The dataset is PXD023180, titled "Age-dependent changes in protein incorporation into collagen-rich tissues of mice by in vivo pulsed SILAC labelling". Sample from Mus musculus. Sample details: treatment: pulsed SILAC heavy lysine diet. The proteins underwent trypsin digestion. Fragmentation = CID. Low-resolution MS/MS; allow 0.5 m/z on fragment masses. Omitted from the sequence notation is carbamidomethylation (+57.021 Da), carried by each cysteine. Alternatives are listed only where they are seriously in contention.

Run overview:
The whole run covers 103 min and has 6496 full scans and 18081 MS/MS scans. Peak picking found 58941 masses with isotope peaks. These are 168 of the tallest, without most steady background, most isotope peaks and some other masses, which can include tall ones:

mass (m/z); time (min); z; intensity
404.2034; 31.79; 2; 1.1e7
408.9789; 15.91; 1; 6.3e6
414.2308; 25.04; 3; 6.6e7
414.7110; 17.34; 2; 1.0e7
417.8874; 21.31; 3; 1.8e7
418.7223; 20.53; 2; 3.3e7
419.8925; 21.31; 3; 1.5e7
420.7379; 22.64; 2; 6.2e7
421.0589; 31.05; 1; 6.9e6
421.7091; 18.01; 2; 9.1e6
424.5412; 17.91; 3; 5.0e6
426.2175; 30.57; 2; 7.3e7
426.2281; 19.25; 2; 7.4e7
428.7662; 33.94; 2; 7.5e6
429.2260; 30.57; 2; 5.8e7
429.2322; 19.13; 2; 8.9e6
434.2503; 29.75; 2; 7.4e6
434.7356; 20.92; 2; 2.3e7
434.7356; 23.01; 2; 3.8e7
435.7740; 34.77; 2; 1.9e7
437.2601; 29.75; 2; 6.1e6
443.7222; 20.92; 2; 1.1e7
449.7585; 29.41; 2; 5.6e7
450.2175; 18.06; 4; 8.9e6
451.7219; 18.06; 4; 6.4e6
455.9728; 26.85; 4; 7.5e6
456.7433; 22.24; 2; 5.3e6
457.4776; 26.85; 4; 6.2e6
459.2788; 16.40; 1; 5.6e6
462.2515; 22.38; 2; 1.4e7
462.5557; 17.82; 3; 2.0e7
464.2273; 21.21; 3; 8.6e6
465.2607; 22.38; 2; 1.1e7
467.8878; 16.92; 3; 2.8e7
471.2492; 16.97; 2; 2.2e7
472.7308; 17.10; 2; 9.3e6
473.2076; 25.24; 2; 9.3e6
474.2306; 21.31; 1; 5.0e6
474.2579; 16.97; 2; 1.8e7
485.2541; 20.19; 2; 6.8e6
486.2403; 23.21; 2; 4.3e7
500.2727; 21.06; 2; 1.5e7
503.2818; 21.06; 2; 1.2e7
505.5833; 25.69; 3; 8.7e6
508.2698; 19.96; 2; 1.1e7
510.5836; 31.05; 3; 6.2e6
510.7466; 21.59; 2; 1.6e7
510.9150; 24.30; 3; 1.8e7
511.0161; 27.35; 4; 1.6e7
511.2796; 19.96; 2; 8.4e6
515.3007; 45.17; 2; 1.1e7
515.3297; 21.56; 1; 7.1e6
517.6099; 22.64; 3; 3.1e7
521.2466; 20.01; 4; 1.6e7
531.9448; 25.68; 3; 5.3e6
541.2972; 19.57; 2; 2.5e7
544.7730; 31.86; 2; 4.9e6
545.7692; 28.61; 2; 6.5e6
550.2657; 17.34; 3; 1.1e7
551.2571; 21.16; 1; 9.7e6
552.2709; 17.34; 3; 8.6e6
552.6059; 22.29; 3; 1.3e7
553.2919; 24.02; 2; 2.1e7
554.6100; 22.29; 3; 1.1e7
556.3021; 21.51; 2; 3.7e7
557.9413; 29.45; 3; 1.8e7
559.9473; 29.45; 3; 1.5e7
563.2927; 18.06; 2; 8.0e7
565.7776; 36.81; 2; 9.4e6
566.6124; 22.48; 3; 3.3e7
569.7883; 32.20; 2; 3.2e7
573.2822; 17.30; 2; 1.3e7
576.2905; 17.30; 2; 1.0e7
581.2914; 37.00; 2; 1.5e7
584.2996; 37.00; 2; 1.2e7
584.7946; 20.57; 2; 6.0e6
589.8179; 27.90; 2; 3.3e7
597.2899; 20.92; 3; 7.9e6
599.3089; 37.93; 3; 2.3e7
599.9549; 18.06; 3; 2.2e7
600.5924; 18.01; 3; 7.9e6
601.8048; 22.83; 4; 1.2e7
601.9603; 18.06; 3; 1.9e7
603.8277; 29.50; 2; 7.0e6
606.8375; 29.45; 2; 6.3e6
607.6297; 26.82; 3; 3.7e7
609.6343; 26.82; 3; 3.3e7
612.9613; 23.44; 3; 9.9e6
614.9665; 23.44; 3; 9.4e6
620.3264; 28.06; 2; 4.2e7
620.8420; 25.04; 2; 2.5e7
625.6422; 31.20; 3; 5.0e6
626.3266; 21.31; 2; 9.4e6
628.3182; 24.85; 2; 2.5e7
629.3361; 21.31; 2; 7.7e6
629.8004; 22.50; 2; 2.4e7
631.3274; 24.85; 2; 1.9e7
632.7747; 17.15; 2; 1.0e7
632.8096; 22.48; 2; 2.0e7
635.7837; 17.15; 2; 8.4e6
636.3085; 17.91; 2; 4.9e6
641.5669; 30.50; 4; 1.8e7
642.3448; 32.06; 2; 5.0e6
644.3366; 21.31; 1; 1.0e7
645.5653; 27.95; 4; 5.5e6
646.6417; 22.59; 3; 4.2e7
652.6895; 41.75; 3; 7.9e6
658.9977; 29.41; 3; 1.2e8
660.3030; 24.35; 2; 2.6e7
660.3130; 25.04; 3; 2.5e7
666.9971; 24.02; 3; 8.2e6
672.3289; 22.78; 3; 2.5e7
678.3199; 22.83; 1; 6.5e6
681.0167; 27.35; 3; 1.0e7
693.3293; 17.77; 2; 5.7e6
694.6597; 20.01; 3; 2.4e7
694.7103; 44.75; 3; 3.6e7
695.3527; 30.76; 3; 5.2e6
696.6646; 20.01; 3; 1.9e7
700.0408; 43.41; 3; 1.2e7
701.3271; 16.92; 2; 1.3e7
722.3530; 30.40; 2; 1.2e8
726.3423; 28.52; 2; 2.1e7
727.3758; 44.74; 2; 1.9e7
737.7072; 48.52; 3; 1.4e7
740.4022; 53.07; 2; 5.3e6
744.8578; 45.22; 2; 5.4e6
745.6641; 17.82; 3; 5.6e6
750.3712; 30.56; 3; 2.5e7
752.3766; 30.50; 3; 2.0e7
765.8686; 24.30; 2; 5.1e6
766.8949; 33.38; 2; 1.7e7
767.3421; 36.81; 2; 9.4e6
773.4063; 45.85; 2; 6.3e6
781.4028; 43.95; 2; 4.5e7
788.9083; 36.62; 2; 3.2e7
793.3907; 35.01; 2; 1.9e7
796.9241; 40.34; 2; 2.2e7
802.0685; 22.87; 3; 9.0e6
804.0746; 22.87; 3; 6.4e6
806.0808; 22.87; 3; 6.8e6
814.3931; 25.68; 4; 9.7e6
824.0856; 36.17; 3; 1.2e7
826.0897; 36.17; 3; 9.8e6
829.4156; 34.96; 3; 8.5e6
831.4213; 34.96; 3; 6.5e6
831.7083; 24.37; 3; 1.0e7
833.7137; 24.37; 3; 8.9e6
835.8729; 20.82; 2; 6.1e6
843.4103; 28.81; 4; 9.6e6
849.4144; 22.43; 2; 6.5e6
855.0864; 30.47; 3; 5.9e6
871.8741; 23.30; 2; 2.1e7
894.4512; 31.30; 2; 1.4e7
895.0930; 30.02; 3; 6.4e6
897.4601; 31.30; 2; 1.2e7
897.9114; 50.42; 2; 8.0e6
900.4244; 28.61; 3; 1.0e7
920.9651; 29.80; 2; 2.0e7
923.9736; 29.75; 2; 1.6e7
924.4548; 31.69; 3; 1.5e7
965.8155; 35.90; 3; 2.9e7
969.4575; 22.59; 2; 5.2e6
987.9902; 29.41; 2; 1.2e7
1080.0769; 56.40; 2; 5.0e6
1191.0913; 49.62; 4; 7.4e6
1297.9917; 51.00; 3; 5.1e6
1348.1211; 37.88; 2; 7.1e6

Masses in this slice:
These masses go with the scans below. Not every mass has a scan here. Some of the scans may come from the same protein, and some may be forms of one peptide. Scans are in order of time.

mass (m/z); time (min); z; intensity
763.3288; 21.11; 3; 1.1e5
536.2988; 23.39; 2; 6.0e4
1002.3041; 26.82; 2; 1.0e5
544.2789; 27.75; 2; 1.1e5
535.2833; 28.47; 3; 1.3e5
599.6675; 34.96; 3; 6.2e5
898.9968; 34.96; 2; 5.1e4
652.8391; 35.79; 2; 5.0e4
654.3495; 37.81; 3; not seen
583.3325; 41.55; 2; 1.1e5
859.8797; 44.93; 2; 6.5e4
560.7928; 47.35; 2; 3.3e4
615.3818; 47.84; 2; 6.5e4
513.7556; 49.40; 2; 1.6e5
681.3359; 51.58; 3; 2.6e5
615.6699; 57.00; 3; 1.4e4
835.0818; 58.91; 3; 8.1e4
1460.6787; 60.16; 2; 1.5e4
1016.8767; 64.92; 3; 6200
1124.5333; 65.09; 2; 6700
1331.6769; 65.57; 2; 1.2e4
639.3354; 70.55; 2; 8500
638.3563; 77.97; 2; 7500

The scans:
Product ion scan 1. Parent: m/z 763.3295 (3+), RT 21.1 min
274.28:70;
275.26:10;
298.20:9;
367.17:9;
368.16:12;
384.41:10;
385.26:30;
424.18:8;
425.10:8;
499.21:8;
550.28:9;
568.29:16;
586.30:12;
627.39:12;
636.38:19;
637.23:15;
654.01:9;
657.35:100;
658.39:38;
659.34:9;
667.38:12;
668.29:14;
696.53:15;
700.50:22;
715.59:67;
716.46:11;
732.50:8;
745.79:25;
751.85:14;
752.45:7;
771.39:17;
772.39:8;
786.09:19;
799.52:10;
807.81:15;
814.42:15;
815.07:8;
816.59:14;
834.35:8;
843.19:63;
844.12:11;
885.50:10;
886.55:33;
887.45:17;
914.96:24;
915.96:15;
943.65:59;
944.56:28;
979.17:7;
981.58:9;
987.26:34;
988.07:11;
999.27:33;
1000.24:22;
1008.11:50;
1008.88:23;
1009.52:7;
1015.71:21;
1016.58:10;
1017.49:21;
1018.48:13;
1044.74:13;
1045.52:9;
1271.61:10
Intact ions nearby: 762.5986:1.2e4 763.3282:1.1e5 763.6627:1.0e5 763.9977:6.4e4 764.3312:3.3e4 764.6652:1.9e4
Explained peaks: y2 at 274.28, y6 at 657.35, y7 at 771.39, y8 at 885.50, y11 at 1271.61, y11++ at 636.38, y12++ at 700.50, y14++ at 786.09, y15++ at 814.42, y16++ at 843.19, y17++ at 886.55, y18++ at 914.96, y19++ at 943.65, y20++ at 987.26, y21++ at 1015.71, y22+++ at 696.53, b14 at 1017.49, b19++ at 816.59, b23++ at 1008.11, b5-H2O at 298.20, b6-H2O at 385.26, b8-H2O at 499.21, b9-H2O at 586.30, y6 iso1 at 658.39, y7 iso1 at 772.39, b14 iso1 at 1018.48
Candidate sequences:
- GGSGGSGGSGGGNKPECNNPGNDVR	0.99

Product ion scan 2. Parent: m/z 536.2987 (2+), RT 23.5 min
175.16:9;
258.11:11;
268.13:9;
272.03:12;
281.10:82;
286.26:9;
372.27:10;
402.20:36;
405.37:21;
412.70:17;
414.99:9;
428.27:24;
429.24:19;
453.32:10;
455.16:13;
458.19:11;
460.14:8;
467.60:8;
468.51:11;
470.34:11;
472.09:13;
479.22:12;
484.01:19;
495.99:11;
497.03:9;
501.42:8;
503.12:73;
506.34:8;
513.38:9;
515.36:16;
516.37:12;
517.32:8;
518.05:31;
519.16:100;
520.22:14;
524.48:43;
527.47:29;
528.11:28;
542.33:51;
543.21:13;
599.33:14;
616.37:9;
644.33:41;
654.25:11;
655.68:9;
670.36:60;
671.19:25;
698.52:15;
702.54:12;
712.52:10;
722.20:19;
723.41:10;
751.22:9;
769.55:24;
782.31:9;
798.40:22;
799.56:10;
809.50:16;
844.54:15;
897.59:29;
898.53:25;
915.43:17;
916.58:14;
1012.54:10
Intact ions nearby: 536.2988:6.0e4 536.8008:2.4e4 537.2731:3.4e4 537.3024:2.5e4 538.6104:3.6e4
Explained peaks: y1 at 175.16, y3 at 402.20, y5 at 644.33, y7 at 844.54, y8 at 915.43, b4 at 428.27, b6 at 670.36, b7 at 769.55, b8 at 897.59, b3-H2O at 281.10, prec-H2O++ at 527.47, b6 iso1 at 671.19
Candidate sequences:
- RAAELEVQR	0.99

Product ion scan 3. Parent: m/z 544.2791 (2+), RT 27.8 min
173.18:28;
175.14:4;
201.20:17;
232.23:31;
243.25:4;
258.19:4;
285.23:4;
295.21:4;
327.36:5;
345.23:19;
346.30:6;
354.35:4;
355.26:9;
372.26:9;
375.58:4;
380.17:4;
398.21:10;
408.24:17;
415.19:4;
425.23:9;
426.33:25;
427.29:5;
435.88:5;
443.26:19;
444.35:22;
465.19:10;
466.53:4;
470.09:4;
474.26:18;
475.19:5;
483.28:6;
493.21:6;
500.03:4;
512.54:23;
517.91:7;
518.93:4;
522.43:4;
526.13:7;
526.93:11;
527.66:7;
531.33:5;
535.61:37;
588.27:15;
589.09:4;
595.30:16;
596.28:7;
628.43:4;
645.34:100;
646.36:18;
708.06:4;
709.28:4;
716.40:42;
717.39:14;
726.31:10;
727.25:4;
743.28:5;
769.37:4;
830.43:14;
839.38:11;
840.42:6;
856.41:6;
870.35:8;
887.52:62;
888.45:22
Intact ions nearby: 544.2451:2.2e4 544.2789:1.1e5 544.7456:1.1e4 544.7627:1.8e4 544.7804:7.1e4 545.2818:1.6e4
Explained peaks: y1 at 175.14, y2 at 232.23, y3 at 345.23, y4 at 474.26, y5 at 588.27, y6 at 645.34, y7 at 716.40, y8 at 830.43, y9 at 887.52, y9++ at 444.35, b2 at 201.20, b3 at 258.19, b4 at 372.26, b5 at 443.26, b8 at 743.28, b9 at 856.41, b4-H2O at 354.35, b4-NH3 at 355.26, b5-H2O at 425.23, b6-NH3 at 483.28, b8-NH3 at 726.31, b9-NH3 at 839.38, a2 at 173.18, prec-H2O++ at 535.61, y4 iso1 at 475.19, y5 iso1 at 589.09, y6 iso1 at 646.36, y7 iso1 at 717.39, b8-NH3 iso1 at 727.25, b9-NH3 iso1 at 840.42, y9 iso1 at 888.45
Candidate sequences:
- SLGNAGNEIGR	0.99

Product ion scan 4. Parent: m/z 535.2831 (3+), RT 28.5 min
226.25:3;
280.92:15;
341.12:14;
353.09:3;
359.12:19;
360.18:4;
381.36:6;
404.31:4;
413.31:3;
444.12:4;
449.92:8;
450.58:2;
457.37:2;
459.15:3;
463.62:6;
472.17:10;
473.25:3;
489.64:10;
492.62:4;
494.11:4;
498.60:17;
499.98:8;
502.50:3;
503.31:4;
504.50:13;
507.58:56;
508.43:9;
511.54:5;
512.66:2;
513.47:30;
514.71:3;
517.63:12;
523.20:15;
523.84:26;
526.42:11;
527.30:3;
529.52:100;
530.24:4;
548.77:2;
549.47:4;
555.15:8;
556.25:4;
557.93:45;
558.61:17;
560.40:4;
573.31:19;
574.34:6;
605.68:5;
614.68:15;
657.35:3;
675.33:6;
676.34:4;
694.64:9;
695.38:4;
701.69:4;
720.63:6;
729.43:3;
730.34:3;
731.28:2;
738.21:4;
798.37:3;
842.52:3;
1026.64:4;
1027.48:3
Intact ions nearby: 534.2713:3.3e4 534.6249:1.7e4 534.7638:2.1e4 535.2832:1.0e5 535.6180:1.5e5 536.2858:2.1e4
Explained peaks: y3 at 404.31, y4 at 503.31, y5 at 560.40, y5++ at 280.92, y6 at 675.33, y9++ at 507.58, y10++ at 557.93, y11++ at 614.68, y12++ at 694.64, b9++ at 523.20, y6-H2O at 657.35, b3-H2O at 359.12, b4-H2O at 472.17, b5-H2O at 573.31, prec-H2O+++ at 529.52, b3-H2O iso1 at 360.18, b4-H2O iso1 at 473.25, b5-H2O iso1 at 574.34
Candidate sequences:
- ESCLTPKLDGVKEK	0.99

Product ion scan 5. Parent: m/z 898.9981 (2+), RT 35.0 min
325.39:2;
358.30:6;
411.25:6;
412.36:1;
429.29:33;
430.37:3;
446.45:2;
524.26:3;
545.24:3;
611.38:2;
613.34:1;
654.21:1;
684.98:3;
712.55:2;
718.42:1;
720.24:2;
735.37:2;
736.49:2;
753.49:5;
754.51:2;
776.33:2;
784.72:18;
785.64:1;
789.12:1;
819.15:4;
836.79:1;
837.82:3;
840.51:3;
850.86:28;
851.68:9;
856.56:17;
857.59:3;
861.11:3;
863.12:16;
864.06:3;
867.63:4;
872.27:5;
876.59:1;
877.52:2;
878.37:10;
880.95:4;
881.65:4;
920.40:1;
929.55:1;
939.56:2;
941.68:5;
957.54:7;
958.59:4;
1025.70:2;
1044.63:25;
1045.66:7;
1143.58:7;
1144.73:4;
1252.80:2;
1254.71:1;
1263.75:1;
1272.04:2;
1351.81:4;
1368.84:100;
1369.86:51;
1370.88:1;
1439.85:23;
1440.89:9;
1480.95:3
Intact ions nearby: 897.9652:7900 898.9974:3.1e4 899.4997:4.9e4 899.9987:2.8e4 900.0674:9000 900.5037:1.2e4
Explained peaks: y5 at 545.24, y8 at 856.56, y9 at 957.54, y10 at 1044.63, y11 at 1143.58, y13 at 1368.84, y13++ at 684.98, y14 at 1439.85, y15++ at 784.72, b3 at 358.30, b4 at 429.29, b7 at 753.49, b8 at 840.51, b9 at 941.68, b14 at 1480.95, y9-H2O at 939.56, b4-H2O at 411.25, b4 iso1 at 430.37, b7 iso1 at 754.51, y8 iso1 at 857.59, y9 iso1 at 958.59, y10 iso1 at 1045.66, y11 iso1 at 1144.73, y13 iso1 at 1369.86, y14 iso1 at 1440.89
Candidate sequences:
- TQKAPQVSTPTLVEAAR	0.99

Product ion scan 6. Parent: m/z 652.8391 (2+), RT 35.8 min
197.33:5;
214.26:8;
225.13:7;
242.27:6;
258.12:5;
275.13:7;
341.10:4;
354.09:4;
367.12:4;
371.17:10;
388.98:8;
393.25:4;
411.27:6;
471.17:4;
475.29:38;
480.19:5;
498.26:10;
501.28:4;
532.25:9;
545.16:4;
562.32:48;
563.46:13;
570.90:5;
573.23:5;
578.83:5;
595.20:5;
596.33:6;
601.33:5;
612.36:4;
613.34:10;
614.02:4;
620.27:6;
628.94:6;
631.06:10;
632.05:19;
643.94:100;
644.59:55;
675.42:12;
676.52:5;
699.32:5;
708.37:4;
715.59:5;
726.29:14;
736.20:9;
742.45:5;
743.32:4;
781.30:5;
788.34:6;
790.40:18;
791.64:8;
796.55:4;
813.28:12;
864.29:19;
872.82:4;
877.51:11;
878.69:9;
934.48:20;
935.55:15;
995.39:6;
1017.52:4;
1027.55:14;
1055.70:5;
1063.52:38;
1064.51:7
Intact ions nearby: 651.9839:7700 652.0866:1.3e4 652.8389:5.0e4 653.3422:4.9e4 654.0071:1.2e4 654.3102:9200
Explained peaks: y2 at 275.13, y4 at 475.29, y5 at 562.32, y6 at 675.42, y7 at 790.40, y8 at 877.51, y9 at 934.48, y10 at 1063.52, y10++ at 532.25, b2 at 242.27, b3 at 371.17, b7 at 743.32, y2-NH3 at 258.12, b2-NH3 at 225.13, b3-NH3 at 354.09, b4-NH3 at 411.27, b5-NH3 at 498.26, b6-H2O at 612.36, b6-NH3 at 613.34, b7-NH3 at 726.29, b8-NH3 at 813.28, a2 at 214.26, prec-H2O++ at 643.94, y5 iso1 at 563.46, y6 iso1 at 676.52, y9 iso1 at 935.55, y10 iso1 at 1064.51
Candidate sequences:
- QIEGSDLSSLQK	0.99

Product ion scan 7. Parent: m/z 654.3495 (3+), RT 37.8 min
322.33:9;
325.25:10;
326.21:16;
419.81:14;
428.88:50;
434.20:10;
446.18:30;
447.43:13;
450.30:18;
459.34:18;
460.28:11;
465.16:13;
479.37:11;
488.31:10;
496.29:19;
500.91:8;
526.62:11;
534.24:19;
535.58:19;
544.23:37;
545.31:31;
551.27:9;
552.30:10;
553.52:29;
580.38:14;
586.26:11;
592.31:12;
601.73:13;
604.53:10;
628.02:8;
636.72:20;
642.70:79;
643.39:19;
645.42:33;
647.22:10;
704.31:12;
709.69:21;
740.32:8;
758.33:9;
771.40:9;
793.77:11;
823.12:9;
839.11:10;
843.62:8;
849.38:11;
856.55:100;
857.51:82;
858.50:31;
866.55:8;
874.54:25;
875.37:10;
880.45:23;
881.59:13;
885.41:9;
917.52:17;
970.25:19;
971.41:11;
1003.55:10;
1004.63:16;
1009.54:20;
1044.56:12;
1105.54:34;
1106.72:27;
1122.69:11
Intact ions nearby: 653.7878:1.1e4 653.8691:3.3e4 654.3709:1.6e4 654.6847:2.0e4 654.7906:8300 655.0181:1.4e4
Compared with scan 5, this peptide measures about 164.05 Da heavier. Shared peaks include that scan's y5, y8 and y10. Moved by the same mass: scan 5's b7 to 917.52 (b8 here), b9 to 1105.54 (b10 here).
Explained peaks: y4 at 446.18, y5 at 545.31, y8 at 856.55, y8++ at 428.88, y9++ at 479.37, y10 at 1044.56, b5 at 592.31, b8 at 917.52, b8++ at 459.34, b10 at 1105.54, b10++ at 553.52, b11++ at 601.73, b14++ at 758.33, b15++ at 823.12, y12-H2O++ at 628.02, b10-H2O++ at 544.23, b10 iso1 at 1106.72
Candidate sequences:
- YTQKAPQ[Deamidated]VSTPTLVEAAR	0.85
- YTQ[Deamidated]KAPQVSTPTLVEAAR	0.10

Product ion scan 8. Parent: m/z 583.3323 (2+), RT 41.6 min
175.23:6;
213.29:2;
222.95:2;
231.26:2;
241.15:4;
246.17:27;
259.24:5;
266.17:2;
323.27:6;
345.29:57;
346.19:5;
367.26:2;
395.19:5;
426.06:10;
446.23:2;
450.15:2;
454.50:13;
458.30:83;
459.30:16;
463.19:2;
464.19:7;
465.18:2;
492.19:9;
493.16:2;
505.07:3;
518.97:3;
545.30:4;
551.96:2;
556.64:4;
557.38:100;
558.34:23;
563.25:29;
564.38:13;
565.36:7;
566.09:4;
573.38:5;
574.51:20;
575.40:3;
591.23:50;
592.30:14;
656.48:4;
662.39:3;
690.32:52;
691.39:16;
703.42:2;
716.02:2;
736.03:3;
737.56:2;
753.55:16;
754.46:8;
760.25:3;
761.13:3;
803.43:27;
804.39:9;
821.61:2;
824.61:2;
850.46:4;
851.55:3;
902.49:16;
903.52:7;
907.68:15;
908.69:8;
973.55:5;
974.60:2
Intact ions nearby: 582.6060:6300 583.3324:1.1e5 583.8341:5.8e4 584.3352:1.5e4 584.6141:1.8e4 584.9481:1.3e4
Explained peaks: y1 at 175.23, y2 at 246.17, y3 at 345.29, y4 at 458.30, y5 at 557.38, y6 at 656.48, y7 at 753.55, y8++ at 426.06, y9 at 907.68, y9++ at 454.50, y10++ at 518.97, b2 at 259.24, b2-H2O at 241.15, b4-H2O at 395.19, b5-H2O at 492.19, b6-H2O at 591.23, b7-H2O at 690.32, b8-H2O at 803.43, b9-H2O at 902.49, b10-H2O at 973.55, a2 at 231.26, prec-H2O++ at 574.51, y4 iso1 at 459.30, b5-H2O iso1 at 493.16, y5 iso1 at 558.34, b6-H2O iso1 at 592.30, b7-H2O iso1 at 691.39, y7 iso1 at 754.46, b8-H2O iso1 at 804.39, b9-H2O iso1 at 903.52, y9 iso1 at 908.69, b10-H2O iso1 at 974.60
Candidate sequences:
- EEGPPVVIVAR	0.99

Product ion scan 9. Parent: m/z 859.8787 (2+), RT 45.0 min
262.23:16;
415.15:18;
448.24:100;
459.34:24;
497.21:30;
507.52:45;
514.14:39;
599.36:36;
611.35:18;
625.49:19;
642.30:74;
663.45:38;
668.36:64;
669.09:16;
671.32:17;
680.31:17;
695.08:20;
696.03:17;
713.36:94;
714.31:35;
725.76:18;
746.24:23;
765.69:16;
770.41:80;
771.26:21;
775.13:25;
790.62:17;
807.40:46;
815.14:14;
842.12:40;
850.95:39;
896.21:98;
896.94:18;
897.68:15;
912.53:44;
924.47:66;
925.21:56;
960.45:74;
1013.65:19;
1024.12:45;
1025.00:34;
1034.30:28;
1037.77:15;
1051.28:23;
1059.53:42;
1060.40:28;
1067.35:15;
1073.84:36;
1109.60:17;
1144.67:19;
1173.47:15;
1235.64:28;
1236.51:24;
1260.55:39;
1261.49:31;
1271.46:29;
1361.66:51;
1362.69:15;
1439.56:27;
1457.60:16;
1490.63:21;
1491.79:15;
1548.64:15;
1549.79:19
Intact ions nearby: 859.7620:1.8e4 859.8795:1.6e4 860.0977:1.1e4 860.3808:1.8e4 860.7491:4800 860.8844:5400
Explained peaks: y2 at 262.23, y4 at 448.24, y5 at 611.35, y6 at 668.36, y8 at 912.53, y9 at 1059.53, y10 at 1173.47, y11 at 1260.55, y12 at 1361.66, y13 at 1490.63, b4 at 459.34, b7 at 807.40, b11 at 1271.46, b13 at 1457.60, b6-H2O at 642.30, b13-H2O at 1439.56, prec-H2O++ at 850.95, y9 iso1 at 1060.40, y11 iso1 at 1261.49, y12 iso1 at 1362.69, y13 iso1 at 1491.79
Candidate sequences:
- DIETSNFDEGYSVSR	0.99

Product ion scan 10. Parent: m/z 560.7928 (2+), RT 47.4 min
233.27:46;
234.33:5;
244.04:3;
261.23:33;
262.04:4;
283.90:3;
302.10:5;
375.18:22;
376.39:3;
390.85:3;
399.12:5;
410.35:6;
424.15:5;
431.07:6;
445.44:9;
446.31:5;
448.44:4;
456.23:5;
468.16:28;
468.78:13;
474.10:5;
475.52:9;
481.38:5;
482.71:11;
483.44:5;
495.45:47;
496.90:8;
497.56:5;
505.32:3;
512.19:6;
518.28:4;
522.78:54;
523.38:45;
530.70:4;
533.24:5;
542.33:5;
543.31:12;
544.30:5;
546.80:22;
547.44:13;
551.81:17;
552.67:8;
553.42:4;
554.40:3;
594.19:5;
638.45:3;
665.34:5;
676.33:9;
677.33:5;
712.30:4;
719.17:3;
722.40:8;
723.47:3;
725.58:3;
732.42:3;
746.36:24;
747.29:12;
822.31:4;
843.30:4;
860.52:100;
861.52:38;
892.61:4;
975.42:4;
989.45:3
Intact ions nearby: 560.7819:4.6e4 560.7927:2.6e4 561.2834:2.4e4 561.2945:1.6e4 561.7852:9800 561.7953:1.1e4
Explained peaks: y4 at 445.44, y6 at 746.36, y7 at 860.52, b3 at 375.18, b5 at 676.33, y5-H2O at 542.33, a2 at 233.27, y2 or b2 at 261.23, b4-H2O or y5-NH3 at 543.31, prec-H2O++ at 551.81, b5 iso1 at 677.33, y6 iso1 at 747.29, y7 iso1 at 861.52
Candidate sequences:
- FINWDAINK	0.99

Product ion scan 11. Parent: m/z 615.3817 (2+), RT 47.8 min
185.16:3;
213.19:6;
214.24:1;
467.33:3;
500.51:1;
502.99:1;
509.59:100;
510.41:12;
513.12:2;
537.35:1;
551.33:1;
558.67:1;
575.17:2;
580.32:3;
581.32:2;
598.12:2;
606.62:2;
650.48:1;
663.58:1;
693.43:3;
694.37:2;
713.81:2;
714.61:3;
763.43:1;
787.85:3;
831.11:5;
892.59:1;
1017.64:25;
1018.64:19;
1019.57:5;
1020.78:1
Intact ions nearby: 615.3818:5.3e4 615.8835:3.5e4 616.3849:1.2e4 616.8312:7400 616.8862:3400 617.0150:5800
Explained peaks: y4 at 467.33, y5 at 580.32, y6 at 693.43, y9 at 1017.64, y9++ at 509.59, b2 at 213.19, b5 at 537.35, b6 at 650.48, b8 at 892.59, a2 at 185.16, prec-H2O++ at 606.62, y9 iso1 at 1018.64
Candidate sequences:
- IVPNILLEQGK[Label:13C(6)]	0.99

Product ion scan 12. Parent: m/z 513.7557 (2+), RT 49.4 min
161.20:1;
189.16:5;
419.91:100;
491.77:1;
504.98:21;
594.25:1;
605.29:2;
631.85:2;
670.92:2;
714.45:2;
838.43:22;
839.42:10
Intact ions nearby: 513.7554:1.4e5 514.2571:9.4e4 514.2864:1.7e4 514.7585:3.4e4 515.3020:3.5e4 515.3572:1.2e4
Explained peaks: y6 at 838.43, y6++ at 419.91, b2 at 189.16, prec-H2O++ at 504.98, y6 iso1 at 839.42
Candidate sequences:
- STPFFNWK	0.90

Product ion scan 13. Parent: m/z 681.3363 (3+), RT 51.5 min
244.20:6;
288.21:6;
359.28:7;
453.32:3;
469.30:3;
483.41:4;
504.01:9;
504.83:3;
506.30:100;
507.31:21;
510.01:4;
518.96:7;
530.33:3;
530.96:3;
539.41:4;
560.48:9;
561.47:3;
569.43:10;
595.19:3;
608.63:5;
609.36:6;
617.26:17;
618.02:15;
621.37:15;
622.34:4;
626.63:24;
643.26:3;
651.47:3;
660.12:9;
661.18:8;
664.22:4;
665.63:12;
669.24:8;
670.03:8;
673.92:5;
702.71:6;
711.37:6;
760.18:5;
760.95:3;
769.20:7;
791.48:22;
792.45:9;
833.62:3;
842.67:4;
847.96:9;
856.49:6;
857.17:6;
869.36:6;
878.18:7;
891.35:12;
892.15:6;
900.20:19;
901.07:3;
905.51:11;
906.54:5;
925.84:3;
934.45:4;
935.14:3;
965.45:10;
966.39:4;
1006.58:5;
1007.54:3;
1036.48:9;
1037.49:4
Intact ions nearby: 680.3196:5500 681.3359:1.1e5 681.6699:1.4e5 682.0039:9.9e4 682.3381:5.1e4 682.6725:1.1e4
Explained peaks: y2 at 288.21, y3 at 359.28, y4 at 506.30, y5 at 621.37, y7 at 791.48, y8 at 905.51, y9 at 1006.58, y9++ at 504.01, y16++ at 856.49, y17++ at 900.20, b2 at 244.20, b9 at 965.45, b9++ at 483.41, b10 at 1036.48, b11++ at 569.43, b12++ at 626.63, b14++ at 711.37, b18++ at 934.45, b11-H2O++ at 560.48, b12-H2O++ at 617.26, y4 iso1 at 507.31, y5 iso1 at 622.34, y7 iso1 at 792.45, y8 iso1 at 906.54, b9 iso1 at 966.39, y9 iso1 at 1007.54, b10 iso1 at 1037.49
Candidate sequences:
- DQSPASHEIATNLGDFALR	0.50
- DQSPASHEIATNLGDFAIR	0.50

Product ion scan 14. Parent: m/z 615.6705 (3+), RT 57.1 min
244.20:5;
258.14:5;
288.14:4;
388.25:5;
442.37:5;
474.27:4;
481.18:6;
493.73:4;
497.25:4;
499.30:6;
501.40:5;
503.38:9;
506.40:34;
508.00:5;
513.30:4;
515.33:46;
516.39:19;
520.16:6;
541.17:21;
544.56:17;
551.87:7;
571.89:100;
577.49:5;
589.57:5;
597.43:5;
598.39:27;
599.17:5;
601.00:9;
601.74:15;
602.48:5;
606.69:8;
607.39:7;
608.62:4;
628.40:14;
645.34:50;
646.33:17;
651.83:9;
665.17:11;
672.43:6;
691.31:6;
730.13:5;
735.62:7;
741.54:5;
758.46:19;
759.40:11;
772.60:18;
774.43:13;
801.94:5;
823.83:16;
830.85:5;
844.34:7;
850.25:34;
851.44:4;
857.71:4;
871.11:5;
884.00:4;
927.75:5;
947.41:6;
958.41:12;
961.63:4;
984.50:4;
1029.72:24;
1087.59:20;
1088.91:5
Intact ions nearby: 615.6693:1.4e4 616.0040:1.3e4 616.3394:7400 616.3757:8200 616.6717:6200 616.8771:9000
Explained peaks: y3 at 388.25, y5 at 645.34, y6 at 758.46, y8++ at 493.73, b3 at 288.14, b10 at 1087.59, b10++ at 544.56, b11++ at 601.00, b12++ at 665.17, b15++ at 850.25, y2-NH3 at 258.14, y4-NH3 at 499.30, y5-NH3 at 628.40, b5-NH3 at 513.30, y5 iso1 at 646.33, y6 iso1 at 759.40
Candidate sequences:
- SISNKELSDLIEQLQK	0.99

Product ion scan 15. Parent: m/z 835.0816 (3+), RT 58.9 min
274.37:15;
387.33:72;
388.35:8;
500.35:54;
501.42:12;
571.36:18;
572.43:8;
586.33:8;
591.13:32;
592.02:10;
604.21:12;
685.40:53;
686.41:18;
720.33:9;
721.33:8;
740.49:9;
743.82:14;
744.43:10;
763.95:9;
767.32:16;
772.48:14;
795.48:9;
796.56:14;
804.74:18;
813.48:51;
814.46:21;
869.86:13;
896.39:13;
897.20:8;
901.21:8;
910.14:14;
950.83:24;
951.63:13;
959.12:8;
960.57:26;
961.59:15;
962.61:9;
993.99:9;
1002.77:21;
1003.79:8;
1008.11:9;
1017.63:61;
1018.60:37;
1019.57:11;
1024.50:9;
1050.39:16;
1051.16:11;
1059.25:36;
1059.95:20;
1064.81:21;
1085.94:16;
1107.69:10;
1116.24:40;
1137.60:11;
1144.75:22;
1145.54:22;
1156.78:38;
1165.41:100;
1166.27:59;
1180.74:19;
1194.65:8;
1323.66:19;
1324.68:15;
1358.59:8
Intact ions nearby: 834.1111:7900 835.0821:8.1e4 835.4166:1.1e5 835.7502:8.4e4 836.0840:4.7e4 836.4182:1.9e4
Explained peaks: y3 at 387.33, y4 at 500.35, y5 at 571.36, y6 at 685.40, y7 at 813.48, y8 at 960.57, y9 at 1017.63, y10 at 1180.74, y10++ at 591.13, y13++ at 740.49, y14++ at 804.74, y16++ at 950.83, y18++ at 1064.81, y19++ at 1144.75, b5 at 604.21, b6 at 767.32, b7 at 896.39, b8 at 1024.50, b9 at 1137.60, b10 at 1194.65, b11 at 1323.66, b12++ at 743.82, b13++ at 772.48, b15++ at 910.14, b17++ at 1002.77, b18++ at 1059.25, b20++ at 1165.41, b5-H2O at 586.33, y7-H2O or y14-H2O++ at 795.48, y3 iso1 at 388.35, y4 iso1 at 501.42, y5 iso1 at 572.43, y6 iso1 at 686.41, y7 iso1 at 814.46, b7 iso1 at 897.20, y8 iso1 at 961.59, y9 iso1 at 1018.60, b11 iso1 at 1324.68
Candidate sequences:
- TNCDLYEKLGEYGFQNAILVR	0.99

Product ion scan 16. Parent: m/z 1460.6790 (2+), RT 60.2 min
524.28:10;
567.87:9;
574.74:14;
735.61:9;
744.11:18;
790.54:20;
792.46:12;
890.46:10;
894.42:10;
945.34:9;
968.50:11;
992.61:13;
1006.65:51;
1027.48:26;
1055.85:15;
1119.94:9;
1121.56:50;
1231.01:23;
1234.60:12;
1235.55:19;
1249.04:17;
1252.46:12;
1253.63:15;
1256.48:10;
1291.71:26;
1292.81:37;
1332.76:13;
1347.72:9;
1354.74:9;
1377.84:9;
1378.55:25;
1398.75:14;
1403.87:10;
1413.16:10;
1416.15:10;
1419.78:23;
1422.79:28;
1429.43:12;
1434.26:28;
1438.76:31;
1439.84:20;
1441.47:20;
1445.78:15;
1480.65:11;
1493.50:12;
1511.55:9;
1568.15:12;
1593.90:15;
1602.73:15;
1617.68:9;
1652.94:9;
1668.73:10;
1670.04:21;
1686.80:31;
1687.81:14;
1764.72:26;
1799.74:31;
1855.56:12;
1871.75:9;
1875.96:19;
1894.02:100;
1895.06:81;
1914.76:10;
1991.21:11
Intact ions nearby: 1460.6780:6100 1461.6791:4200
Explained peaks: y8 at 792.46, y10 at 1006.65, y11 at 1121.56, y13 at 1291.71, y14 at 1438.76, y18 at 1894.02, b9 at 1027.48, b11 at 1252.46, b15 at 1686.80, b16 at 1799.74, b17 at 1914.76, y18-H2O at 1875.96, b8-H2O at 894.42, b11-NH3 at 1235.55, b11-H2O or y12 at 1234.60, b15-H2O or y16 at 1668.73, y14 iso1 at 1439.84, b15 iso1 at 1687.81, y18 iso1 at 1895.06
Candidate sequences:
- FATVQYSDDPQTEFGLDTLGSGSDTIR	0.90

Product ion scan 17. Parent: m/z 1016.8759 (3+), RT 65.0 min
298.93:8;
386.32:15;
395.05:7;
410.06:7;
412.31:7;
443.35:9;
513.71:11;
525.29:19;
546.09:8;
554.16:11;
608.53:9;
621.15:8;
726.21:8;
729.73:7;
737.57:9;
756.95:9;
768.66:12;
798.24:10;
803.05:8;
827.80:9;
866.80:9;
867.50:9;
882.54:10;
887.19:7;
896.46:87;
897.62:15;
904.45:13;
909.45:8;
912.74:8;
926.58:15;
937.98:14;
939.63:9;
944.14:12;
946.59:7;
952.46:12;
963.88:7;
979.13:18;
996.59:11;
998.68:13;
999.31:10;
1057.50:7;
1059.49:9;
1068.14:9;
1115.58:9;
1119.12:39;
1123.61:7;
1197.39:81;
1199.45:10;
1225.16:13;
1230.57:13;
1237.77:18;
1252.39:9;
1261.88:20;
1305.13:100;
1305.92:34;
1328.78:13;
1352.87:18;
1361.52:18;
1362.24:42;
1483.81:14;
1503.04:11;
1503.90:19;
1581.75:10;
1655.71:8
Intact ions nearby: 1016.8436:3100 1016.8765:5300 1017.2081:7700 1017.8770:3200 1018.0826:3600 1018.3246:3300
Explained peaks: y3 at 386.32, y8 at 896.46, y11 at 1237.77, y14++ at 768.66, y16++ at 882.54, y18++ at 996.59, y22++ at 1197.39, y23++ at 1261.88, y24++ at 1305.13, b11 at 1057.50, b17 at 1655.71, y25-H2O++ at 1352.87, b21-H2O++ at 1068.14, a5 at 412.31, y8 iso1 at 897.62
Candidate sequences:
- GVGIISEGNETVEDIAARLN[Deamidated]IPVSQVNPR	0.65
- GVGIISEGNETVEDIAARLNIPVSQ[Deamidated]VNPR	0.10

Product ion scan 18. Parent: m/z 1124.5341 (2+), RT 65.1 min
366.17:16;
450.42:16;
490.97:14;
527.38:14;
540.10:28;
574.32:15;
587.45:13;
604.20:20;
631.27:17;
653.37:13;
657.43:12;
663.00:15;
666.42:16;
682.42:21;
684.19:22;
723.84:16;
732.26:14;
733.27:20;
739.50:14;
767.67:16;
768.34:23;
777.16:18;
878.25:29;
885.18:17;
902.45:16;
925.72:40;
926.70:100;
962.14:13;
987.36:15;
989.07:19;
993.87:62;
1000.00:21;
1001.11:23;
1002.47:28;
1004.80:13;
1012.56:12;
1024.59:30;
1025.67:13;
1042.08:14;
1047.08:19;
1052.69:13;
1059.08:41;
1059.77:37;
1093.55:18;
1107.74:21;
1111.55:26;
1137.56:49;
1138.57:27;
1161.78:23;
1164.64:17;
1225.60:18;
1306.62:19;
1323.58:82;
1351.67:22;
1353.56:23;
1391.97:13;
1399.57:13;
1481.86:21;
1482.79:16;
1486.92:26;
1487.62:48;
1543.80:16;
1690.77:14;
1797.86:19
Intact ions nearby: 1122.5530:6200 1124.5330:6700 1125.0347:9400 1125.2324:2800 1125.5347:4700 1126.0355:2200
Against scan 15, the neutral mass is about 255.17 Da lighter. Recurring here: scan 15's b5, b8, b9, b11 and b18++. Moved by the same mass: scan 15's y10 to 925.72 (y8 here).
Explained peaks: y8 at 925.72, y10 at 1111.55, y13 at 1481.86, b5 at 604.20, b8 at 1024.59, b9 at 1137.56, b11 at 1323.58, b12 at 1486.92, b13 at 1543.80, b14 at 1690.77, b18++ at 1059.08, y10-H2O at 1093.55, b5-NH3 at 587.45, b7-H2O at 878.25, b11-NH3 at 1306.62, a6 at 739.50, b8 iso1 at 1025.67, b9 iso1 at 1138.57, y13 iso1 at 1482.79
Candidate sequences:
- TNCDLYEKLGEYGFQNAIL	0.99

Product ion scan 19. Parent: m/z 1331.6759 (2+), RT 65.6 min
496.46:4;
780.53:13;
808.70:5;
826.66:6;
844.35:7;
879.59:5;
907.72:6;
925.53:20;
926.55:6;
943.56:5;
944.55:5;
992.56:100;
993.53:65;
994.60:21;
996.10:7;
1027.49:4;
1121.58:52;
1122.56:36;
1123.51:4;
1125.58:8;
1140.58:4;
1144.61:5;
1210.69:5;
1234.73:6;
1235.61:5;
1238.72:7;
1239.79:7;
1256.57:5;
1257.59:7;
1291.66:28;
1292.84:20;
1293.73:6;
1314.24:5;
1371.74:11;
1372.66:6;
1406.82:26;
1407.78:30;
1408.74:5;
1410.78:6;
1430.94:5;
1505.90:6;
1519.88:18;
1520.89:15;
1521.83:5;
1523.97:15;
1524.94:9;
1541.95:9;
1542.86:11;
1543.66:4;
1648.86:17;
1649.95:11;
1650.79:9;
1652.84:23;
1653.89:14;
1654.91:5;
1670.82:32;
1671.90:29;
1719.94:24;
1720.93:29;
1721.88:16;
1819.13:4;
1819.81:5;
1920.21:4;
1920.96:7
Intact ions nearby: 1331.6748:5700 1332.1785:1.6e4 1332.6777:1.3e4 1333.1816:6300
Explained peaks: y6 at 780.53, y8 at 992.56, y9 at 1121.58, y10 at 1234.73, y11 at 1291.66, y12 at 1406.82, y13 at 1519.88, y14 at 1648.86, y15 at 1719.94, y18++ at 996.10, b9 at 844.35, b10 at 943.56, b14 at 1371.74, b16 at 1541.95, b17 at 1670.82, b10-H2O at 925.53, b13-H2O at 1238.72, b15-H2O at 1410.78, b16-H2O at 1523.97, b17-H2O at 1652.84, y8 iso1 at 993.53, y9 iso1 at 1122.56, y10 iso1 at 1235.61, y11 iso1 at 1292.84, b14 iso1 at 1372.66, y13 iso1 at 1520.89, b16-H2O iso1 at 1524.94, b16 iso1 at 1542.86, y14 iso1 at 1649.95, b17-H2O iso1 at 1653.89, b17 iso1 at 1671.90, y15 iso1 at 1720.93
Candidate sequences:
- SLLVSGDATVAEIDGLEPDTEYIVR	0.99

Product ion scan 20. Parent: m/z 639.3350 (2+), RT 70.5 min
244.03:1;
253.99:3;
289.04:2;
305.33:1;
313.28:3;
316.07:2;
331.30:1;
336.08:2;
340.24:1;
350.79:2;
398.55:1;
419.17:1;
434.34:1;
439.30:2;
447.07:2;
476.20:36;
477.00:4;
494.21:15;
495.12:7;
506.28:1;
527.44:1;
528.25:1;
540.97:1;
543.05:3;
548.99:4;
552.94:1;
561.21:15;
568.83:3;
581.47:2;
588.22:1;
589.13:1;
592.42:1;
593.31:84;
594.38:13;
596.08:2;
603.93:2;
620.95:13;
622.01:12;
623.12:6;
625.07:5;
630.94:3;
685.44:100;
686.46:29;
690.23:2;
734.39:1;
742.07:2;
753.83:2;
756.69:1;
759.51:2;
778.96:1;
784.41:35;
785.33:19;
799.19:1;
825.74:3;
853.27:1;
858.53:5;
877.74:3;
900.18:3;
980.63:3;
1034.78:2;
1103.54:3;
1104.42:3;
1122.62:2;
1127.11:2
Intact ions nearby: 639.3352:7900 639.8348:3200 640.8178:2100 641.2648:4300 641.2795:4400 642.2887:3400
Explained peaks: y2 at 289.04, y5 at 685.44, y6 at 784.41, y9++ at 561.21, b4 at 494.21, b5 at 593.31, b6 at 690.23, b3-H2O at 313.28, b4-H2O at 476.20, b7-H2O at 858.53, b4-H2O iso1 at 477.00, b4 iso1 at 495.12, b5 iso1 at 594.38, y5 iso1 at 686.46, y6 iso1 at 785.33
Candidate sequences:
- [Carbamyl]-ISSYVPWINR	0.90

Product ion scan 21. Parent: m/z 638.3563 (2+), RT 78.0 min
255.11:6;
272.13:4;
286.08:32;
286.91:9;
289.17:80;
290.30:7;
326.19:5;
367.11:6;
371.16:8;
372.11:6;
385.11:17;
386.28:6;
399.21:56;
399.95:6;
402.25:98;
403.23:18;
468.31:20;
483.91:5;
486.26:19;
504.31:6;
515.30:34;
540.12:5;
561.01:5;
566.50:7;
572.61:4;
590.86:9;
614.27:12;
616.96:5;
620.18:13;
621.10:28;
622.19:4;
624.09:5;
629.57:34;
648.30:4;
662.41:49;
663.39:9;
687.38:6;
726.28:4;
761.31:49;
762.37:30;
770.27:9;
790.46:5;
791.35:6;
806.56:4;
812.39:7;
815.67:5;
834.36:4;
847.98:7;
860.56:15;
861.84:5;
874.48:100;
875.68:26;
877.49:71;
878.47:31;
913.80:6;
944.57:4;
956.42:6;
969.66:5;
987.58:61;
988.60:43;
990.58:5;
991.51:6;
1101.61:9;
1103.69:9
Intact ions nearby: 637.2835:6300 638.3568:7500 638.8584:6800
Explained peaks: y2 at 289.17, y3 at 402.25, y4 at 515.30, y5 at 662.41, y6 at 790.46, y7 at 877.49, y8 at 990.58, y9 at 1103.69, b2 at 286.08, b3 at 399.21, b4 at 486.26, b5 at 614.27, b6 at 761.31, b7 at 874.48, b8 at 987.58, b9 at 1101.61, y2-NH3 at 272.13, y7-NH3 at 860.56, b4-H2O at 468.31, b8-H2O at 969.66, a3 at 371.16, prec-H2O++ at 629.57, y3 iso1 at 403.23, y5 iso1 at 663.39, b6 iso1 at 762.37, y7 iso1 at 878.47, b8 iso1 at 988.60
Candidate sequences:
- [Carbamyl]-ELISQFLLNR	0.90

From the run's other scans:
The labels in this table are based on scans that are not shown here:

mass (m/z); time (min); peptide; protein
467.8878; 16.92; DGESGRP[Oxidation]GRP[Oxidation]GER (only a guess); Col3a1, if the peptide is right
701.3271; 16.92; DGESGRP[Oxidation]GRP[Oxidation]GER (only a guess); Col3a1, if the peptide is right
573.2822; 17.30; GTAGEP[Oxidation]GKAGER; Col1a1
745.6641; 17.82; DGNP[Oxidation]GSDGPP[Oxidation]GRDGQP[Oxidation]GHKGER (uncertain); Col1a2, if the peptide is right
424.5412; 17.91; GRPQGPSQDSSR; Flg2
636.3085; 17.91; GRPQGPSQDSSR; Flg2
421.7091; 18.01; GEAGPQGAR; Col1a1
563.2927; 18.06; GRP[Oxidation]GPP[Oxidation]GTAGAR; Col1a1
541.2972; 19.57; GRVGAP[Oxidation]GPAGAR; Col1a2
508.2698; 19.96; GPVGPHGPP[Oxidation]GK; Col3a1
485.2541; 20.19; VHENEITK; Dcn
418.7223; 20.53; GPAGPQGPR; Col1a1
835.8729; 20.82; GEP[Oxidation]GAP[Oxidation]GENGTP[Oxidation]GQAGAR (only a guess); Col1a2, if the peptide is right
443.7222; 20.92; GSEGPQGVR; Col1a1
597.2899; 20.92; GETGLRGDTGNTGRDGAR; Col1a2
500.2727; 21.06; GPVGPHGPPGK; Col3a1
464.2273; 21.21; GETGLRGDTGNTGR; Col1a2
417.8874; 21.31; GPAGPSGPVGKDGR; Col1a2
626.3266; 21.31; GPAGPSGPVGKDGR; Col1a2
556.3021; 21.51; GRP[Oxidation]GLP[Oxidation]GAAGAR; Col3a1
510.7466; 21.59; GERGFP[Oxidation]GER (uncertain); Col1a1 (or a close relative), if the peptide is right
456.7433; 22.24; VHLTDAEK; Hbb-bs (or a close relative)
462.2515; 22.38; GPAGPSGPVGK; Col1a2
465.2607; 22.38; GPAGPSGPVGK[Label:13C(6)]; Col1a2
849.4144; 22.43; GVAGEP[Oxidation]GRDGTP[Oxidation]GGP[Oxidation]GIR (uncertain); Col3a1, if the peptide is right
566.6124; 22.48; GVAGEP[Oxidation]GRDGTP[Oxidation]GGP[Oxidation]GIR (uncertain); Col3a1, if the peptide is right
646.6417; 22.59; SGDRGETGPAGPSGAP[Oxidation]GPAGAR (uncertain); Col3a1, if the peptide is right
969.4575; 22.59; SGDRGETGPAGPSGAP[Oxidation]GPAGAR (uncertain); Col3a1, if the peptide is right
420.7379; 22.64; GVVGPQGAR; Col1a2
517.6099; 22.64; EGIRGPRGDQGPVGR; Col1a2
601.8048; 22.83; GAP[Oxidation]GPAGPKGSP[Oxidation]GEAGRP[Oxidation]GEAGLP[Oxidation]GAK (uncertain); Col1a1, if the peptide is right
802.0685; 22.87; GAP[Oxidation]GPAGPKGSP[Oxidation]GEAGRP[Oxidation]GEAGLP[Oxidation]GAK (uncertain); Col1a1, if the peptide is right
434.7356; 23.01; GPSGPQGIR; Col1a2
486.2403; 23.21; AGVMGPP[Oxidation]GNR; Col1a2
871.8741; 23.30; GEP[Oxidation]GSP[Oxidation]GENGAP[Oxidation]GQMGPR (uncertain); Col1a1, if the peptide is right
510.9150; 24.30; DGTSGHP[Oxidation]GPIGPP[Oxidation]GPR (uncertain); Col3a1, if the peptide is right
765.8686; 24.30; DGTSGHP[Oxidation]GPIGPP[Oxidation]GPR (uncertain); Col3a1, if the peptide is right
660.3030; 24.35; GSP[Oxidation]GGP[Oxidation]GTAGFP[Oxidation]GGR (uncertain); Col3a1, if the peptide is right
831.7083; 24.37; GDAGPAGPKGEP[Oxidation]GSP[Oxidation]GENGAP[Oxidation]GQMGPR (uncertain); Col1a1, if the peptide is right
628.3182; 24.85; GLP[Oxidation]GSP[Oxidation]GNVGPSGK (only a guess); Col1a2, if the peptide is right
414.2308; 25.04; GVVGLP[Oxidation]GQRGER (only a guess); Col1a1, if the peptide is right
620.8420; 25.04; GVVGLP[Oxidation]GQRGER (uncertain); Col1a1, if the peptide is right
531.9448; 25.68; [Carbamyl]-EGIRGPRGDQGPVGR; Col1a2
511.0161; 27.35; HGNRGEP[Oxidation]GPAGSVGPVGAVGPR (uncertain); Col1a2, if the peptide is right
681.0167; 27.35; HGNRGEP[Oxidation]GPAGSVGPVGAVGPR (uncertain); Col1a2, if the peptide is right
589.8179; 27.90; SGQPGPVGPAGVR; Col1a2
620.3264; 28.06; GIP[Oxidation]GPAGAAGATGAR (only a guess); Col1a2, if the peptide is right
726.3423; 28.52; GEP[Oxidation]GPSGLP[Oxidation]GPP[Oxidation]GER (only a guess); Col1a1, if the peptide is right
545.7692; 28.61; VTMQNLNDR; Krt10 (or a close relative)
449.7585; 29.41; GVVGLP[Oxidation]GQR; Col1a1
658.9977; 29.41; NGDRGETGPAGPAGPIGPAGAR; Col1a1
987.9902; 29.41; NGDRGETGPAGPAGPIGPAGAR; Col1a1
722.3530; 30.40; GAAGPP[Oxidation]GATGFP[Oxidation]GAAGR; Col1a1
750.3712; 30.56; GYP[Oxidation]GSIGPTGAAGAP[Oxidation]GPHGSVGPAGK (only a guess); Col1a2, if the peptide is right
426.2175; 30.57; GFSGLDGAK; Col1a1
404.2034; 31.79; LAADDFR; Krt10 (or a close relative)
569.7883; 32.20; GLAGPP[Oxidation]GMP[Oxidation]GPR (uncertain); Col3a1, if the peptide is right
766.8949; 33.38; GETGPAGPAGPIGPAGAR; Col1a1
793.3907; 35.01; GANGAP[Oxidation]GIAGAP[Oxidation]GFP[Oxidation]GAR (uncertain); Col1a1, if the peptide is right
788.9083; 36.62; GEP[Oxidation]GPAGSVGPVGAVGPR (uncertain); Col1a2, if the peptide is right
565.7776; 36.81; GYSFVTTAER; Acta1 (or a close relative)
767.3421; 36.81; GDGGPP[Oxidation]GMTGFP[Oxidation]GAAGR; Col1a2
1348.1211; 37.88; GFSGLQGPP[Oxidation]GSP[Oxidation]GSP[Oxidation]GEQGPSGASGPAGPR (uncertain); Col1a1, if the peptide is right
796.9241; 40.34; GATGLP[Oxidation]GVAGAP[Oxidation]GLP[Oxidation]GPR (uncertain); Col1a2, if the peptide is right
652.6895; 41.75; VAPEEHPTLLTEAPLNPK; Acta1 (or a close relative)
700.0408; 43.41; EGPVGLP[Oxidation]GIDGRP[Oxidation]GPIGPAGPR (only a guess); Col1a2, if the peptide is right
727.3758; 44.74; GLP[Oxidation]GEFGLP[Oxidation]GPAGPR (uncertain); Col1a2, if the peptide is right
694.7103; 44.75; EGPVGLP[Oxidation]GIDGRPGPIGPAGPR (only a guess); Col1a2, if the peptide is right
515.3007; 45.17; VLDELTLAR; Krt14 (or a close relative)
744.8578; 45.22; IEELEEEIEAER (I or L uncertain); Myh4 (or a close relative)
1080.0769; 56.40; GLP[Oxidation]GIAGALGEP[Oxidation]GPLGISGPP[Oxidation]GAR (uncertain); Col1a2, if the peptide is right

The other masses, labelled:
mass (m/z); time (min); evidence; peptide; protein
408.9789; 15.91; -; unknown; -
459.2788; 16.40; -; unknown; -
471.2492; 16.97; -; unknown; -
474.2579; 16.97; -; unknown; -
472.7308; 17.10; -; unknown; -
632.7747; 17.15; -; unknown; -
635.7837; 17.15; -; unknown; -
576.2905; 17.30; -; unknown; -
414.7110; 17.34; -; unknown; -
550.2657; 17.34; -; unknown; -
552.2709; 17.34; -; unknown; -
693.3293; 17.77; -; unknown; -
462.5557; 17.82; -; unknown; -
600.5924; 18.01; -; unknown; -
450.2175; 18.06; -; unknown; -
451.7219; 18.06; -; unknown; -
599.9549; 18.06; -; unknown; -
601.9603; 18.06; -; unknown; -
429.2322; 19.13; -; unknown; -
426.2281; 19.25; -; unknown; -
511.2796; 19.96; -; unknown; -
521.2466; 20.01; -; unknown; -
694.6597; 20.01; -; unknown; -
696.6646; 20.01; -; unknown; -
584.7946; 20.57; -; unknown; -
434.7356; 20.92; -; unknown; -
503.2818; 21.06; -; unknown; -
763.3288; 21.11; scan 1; GGSGGSGGSGGGNKPECNNPGNDVR; Dmkn
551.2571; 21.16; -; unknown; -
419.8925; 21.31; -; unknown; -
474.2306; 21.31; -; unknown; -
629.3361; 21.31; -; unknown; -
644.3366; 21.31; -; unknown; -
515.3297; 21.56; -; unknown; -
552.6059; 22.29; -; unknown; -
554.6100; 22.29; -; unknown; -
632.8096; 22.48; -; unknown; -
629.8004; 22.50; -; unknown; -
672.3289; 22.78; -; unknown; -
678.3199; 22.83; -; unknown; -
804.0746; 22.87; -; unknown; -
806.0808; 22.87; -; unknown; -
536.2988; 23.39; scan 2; RAAELEVQR; Ppl
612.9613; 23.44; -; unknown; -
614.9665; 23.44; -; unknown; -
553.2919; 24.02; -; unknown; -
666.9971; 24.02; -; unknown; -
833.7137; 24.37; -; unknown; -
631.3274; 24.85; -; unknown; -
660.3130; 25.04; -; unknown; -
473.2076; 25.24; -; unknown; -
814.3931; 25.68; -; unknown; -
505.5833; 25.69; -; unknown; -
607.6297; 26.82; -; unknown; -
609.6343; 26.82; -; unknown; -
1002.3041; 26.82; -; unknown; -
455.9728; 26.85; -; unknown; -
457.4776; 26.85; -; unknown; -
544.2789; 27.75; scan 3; SLGNAGNEIGR; Dmkn
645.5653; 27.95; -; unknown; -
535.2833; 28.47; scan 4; ESCLTPKLDGVKEK; Alb
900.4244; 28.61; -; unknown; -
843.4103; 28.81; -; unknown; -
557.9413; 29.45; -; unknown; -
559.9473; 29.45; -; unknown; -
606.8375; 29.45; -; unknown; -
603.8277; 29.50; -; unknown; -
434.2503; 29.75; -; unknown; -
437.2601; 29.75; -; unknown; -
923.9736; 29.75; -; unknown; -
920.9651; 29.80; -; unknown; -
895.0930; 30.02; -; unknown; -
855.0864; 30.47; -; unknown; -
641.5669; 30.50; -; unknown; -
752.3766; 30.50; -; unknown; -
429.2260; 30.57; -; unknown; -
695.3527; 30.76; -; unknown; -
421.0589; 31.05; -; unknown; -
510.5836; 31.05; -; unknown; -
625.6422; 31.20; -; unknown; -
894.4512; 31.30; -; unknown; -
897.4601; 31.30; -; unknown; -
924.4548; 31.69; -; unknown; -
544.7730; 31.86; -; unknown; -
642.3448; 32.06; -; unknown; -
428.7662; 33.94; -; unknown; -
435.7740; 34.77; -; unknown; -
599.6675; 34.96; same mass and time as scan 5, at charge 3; TQKAPQVSTPTLVEAAR; Alb
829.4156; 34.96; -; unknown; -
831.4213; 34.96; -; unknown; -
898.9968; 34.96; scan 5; TQKAPQVSTPTLVEAAR; Alb
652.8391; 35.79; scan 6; QIEGSDLSSLQK; Dmkn
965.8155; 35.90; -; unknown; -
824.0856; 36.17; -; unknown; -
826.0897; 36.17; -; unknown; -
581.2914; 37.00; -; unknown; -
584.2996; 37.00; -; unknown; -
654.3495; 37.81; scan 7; YTQKAPQ[Deamidated]VSTPTLVEAAR (site uncertain); Alb
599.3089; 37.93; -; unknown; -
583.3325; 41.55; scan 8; EEGPPVVIVAR; Col7a1
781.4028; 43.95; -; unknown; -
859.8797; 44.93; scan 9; DIETSNFDEGYSVSR; Dmkn
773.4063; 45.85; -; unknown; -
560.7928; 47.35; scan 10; FINWDAINK; Dmkn
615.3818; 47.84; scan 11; IVPNILLEQGK[Label:13C(6)]; Cs
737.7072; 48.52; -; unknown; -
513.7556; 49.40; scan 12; STPFFNWK; Dmkn
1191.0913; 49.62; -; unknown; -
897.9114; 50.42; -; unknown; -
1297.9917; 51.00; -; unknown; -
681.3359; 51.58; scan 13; DQSPASHEIATNLGDFALR (I or L uncertain); Serpina1d
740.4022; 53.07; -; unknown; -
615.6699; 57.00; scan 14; SISNKELSDLIEQLQK; Ppl
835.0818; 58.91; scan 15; TNCDLYEKLGEYGFQNAILVR; Alb
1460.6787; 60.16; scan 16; FATVQYSDDPQTEFGLDTLGSGSDTIR; Col7a1
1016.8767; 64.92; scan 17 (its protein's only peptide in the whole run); GVGIISEGNETVEDIAARLN[Deamidated]IPVSQVNPR (uncertain); Atp1a2 (or a close relative), if the peptide is right (rests on one peptide)
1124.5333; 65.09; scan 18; TNCDLYEKLGEYGFQNAIL; Alb
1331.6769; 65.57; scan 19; SLLVSGDATVAEIDGLEPDTEYIVR; Col7a1
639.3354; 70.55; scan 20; [Carbamyl]-ISSYVPWINR; Mcpt4
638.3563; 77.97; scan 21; [Carbamyl]-ELISQFLLNR; Serpina1d

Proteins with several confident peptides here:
- Scans 1, 3, 6, 9, 10 and 12: 6 peptides of Dermokine (Dmkn, Q6P253). These scans cover residues 97-107, 291-305, 320-344, 396-404 and 428-447 of its 517 residues.
- Scans 2 and 14: 2 peptides of Periplakin (Ppl, Q9R269). These scans cover residues 21-36 and 1413-1421 of its 1755 residues.
- Scans 4, 5, 7, 15 and 18: 5 peptides of Albumin (Alb, P07724). These scans cover residues 199-212 and 414-452 of its 608 residues.
- Scans 8, 16 and 19: 3 peptides of Collagen alpha-1(VII) chain (Col7a1, Q63870). These scans cover residues 80-106, 673-683 and 729-753 of its 2944 residues.
- Scans 13 and 21: 2 peptides of Alpha-1-antitrypsin 1-4 (Serpina1d, Q00897). These scans cover residues 36-54 and 288-297 of its 413 residues.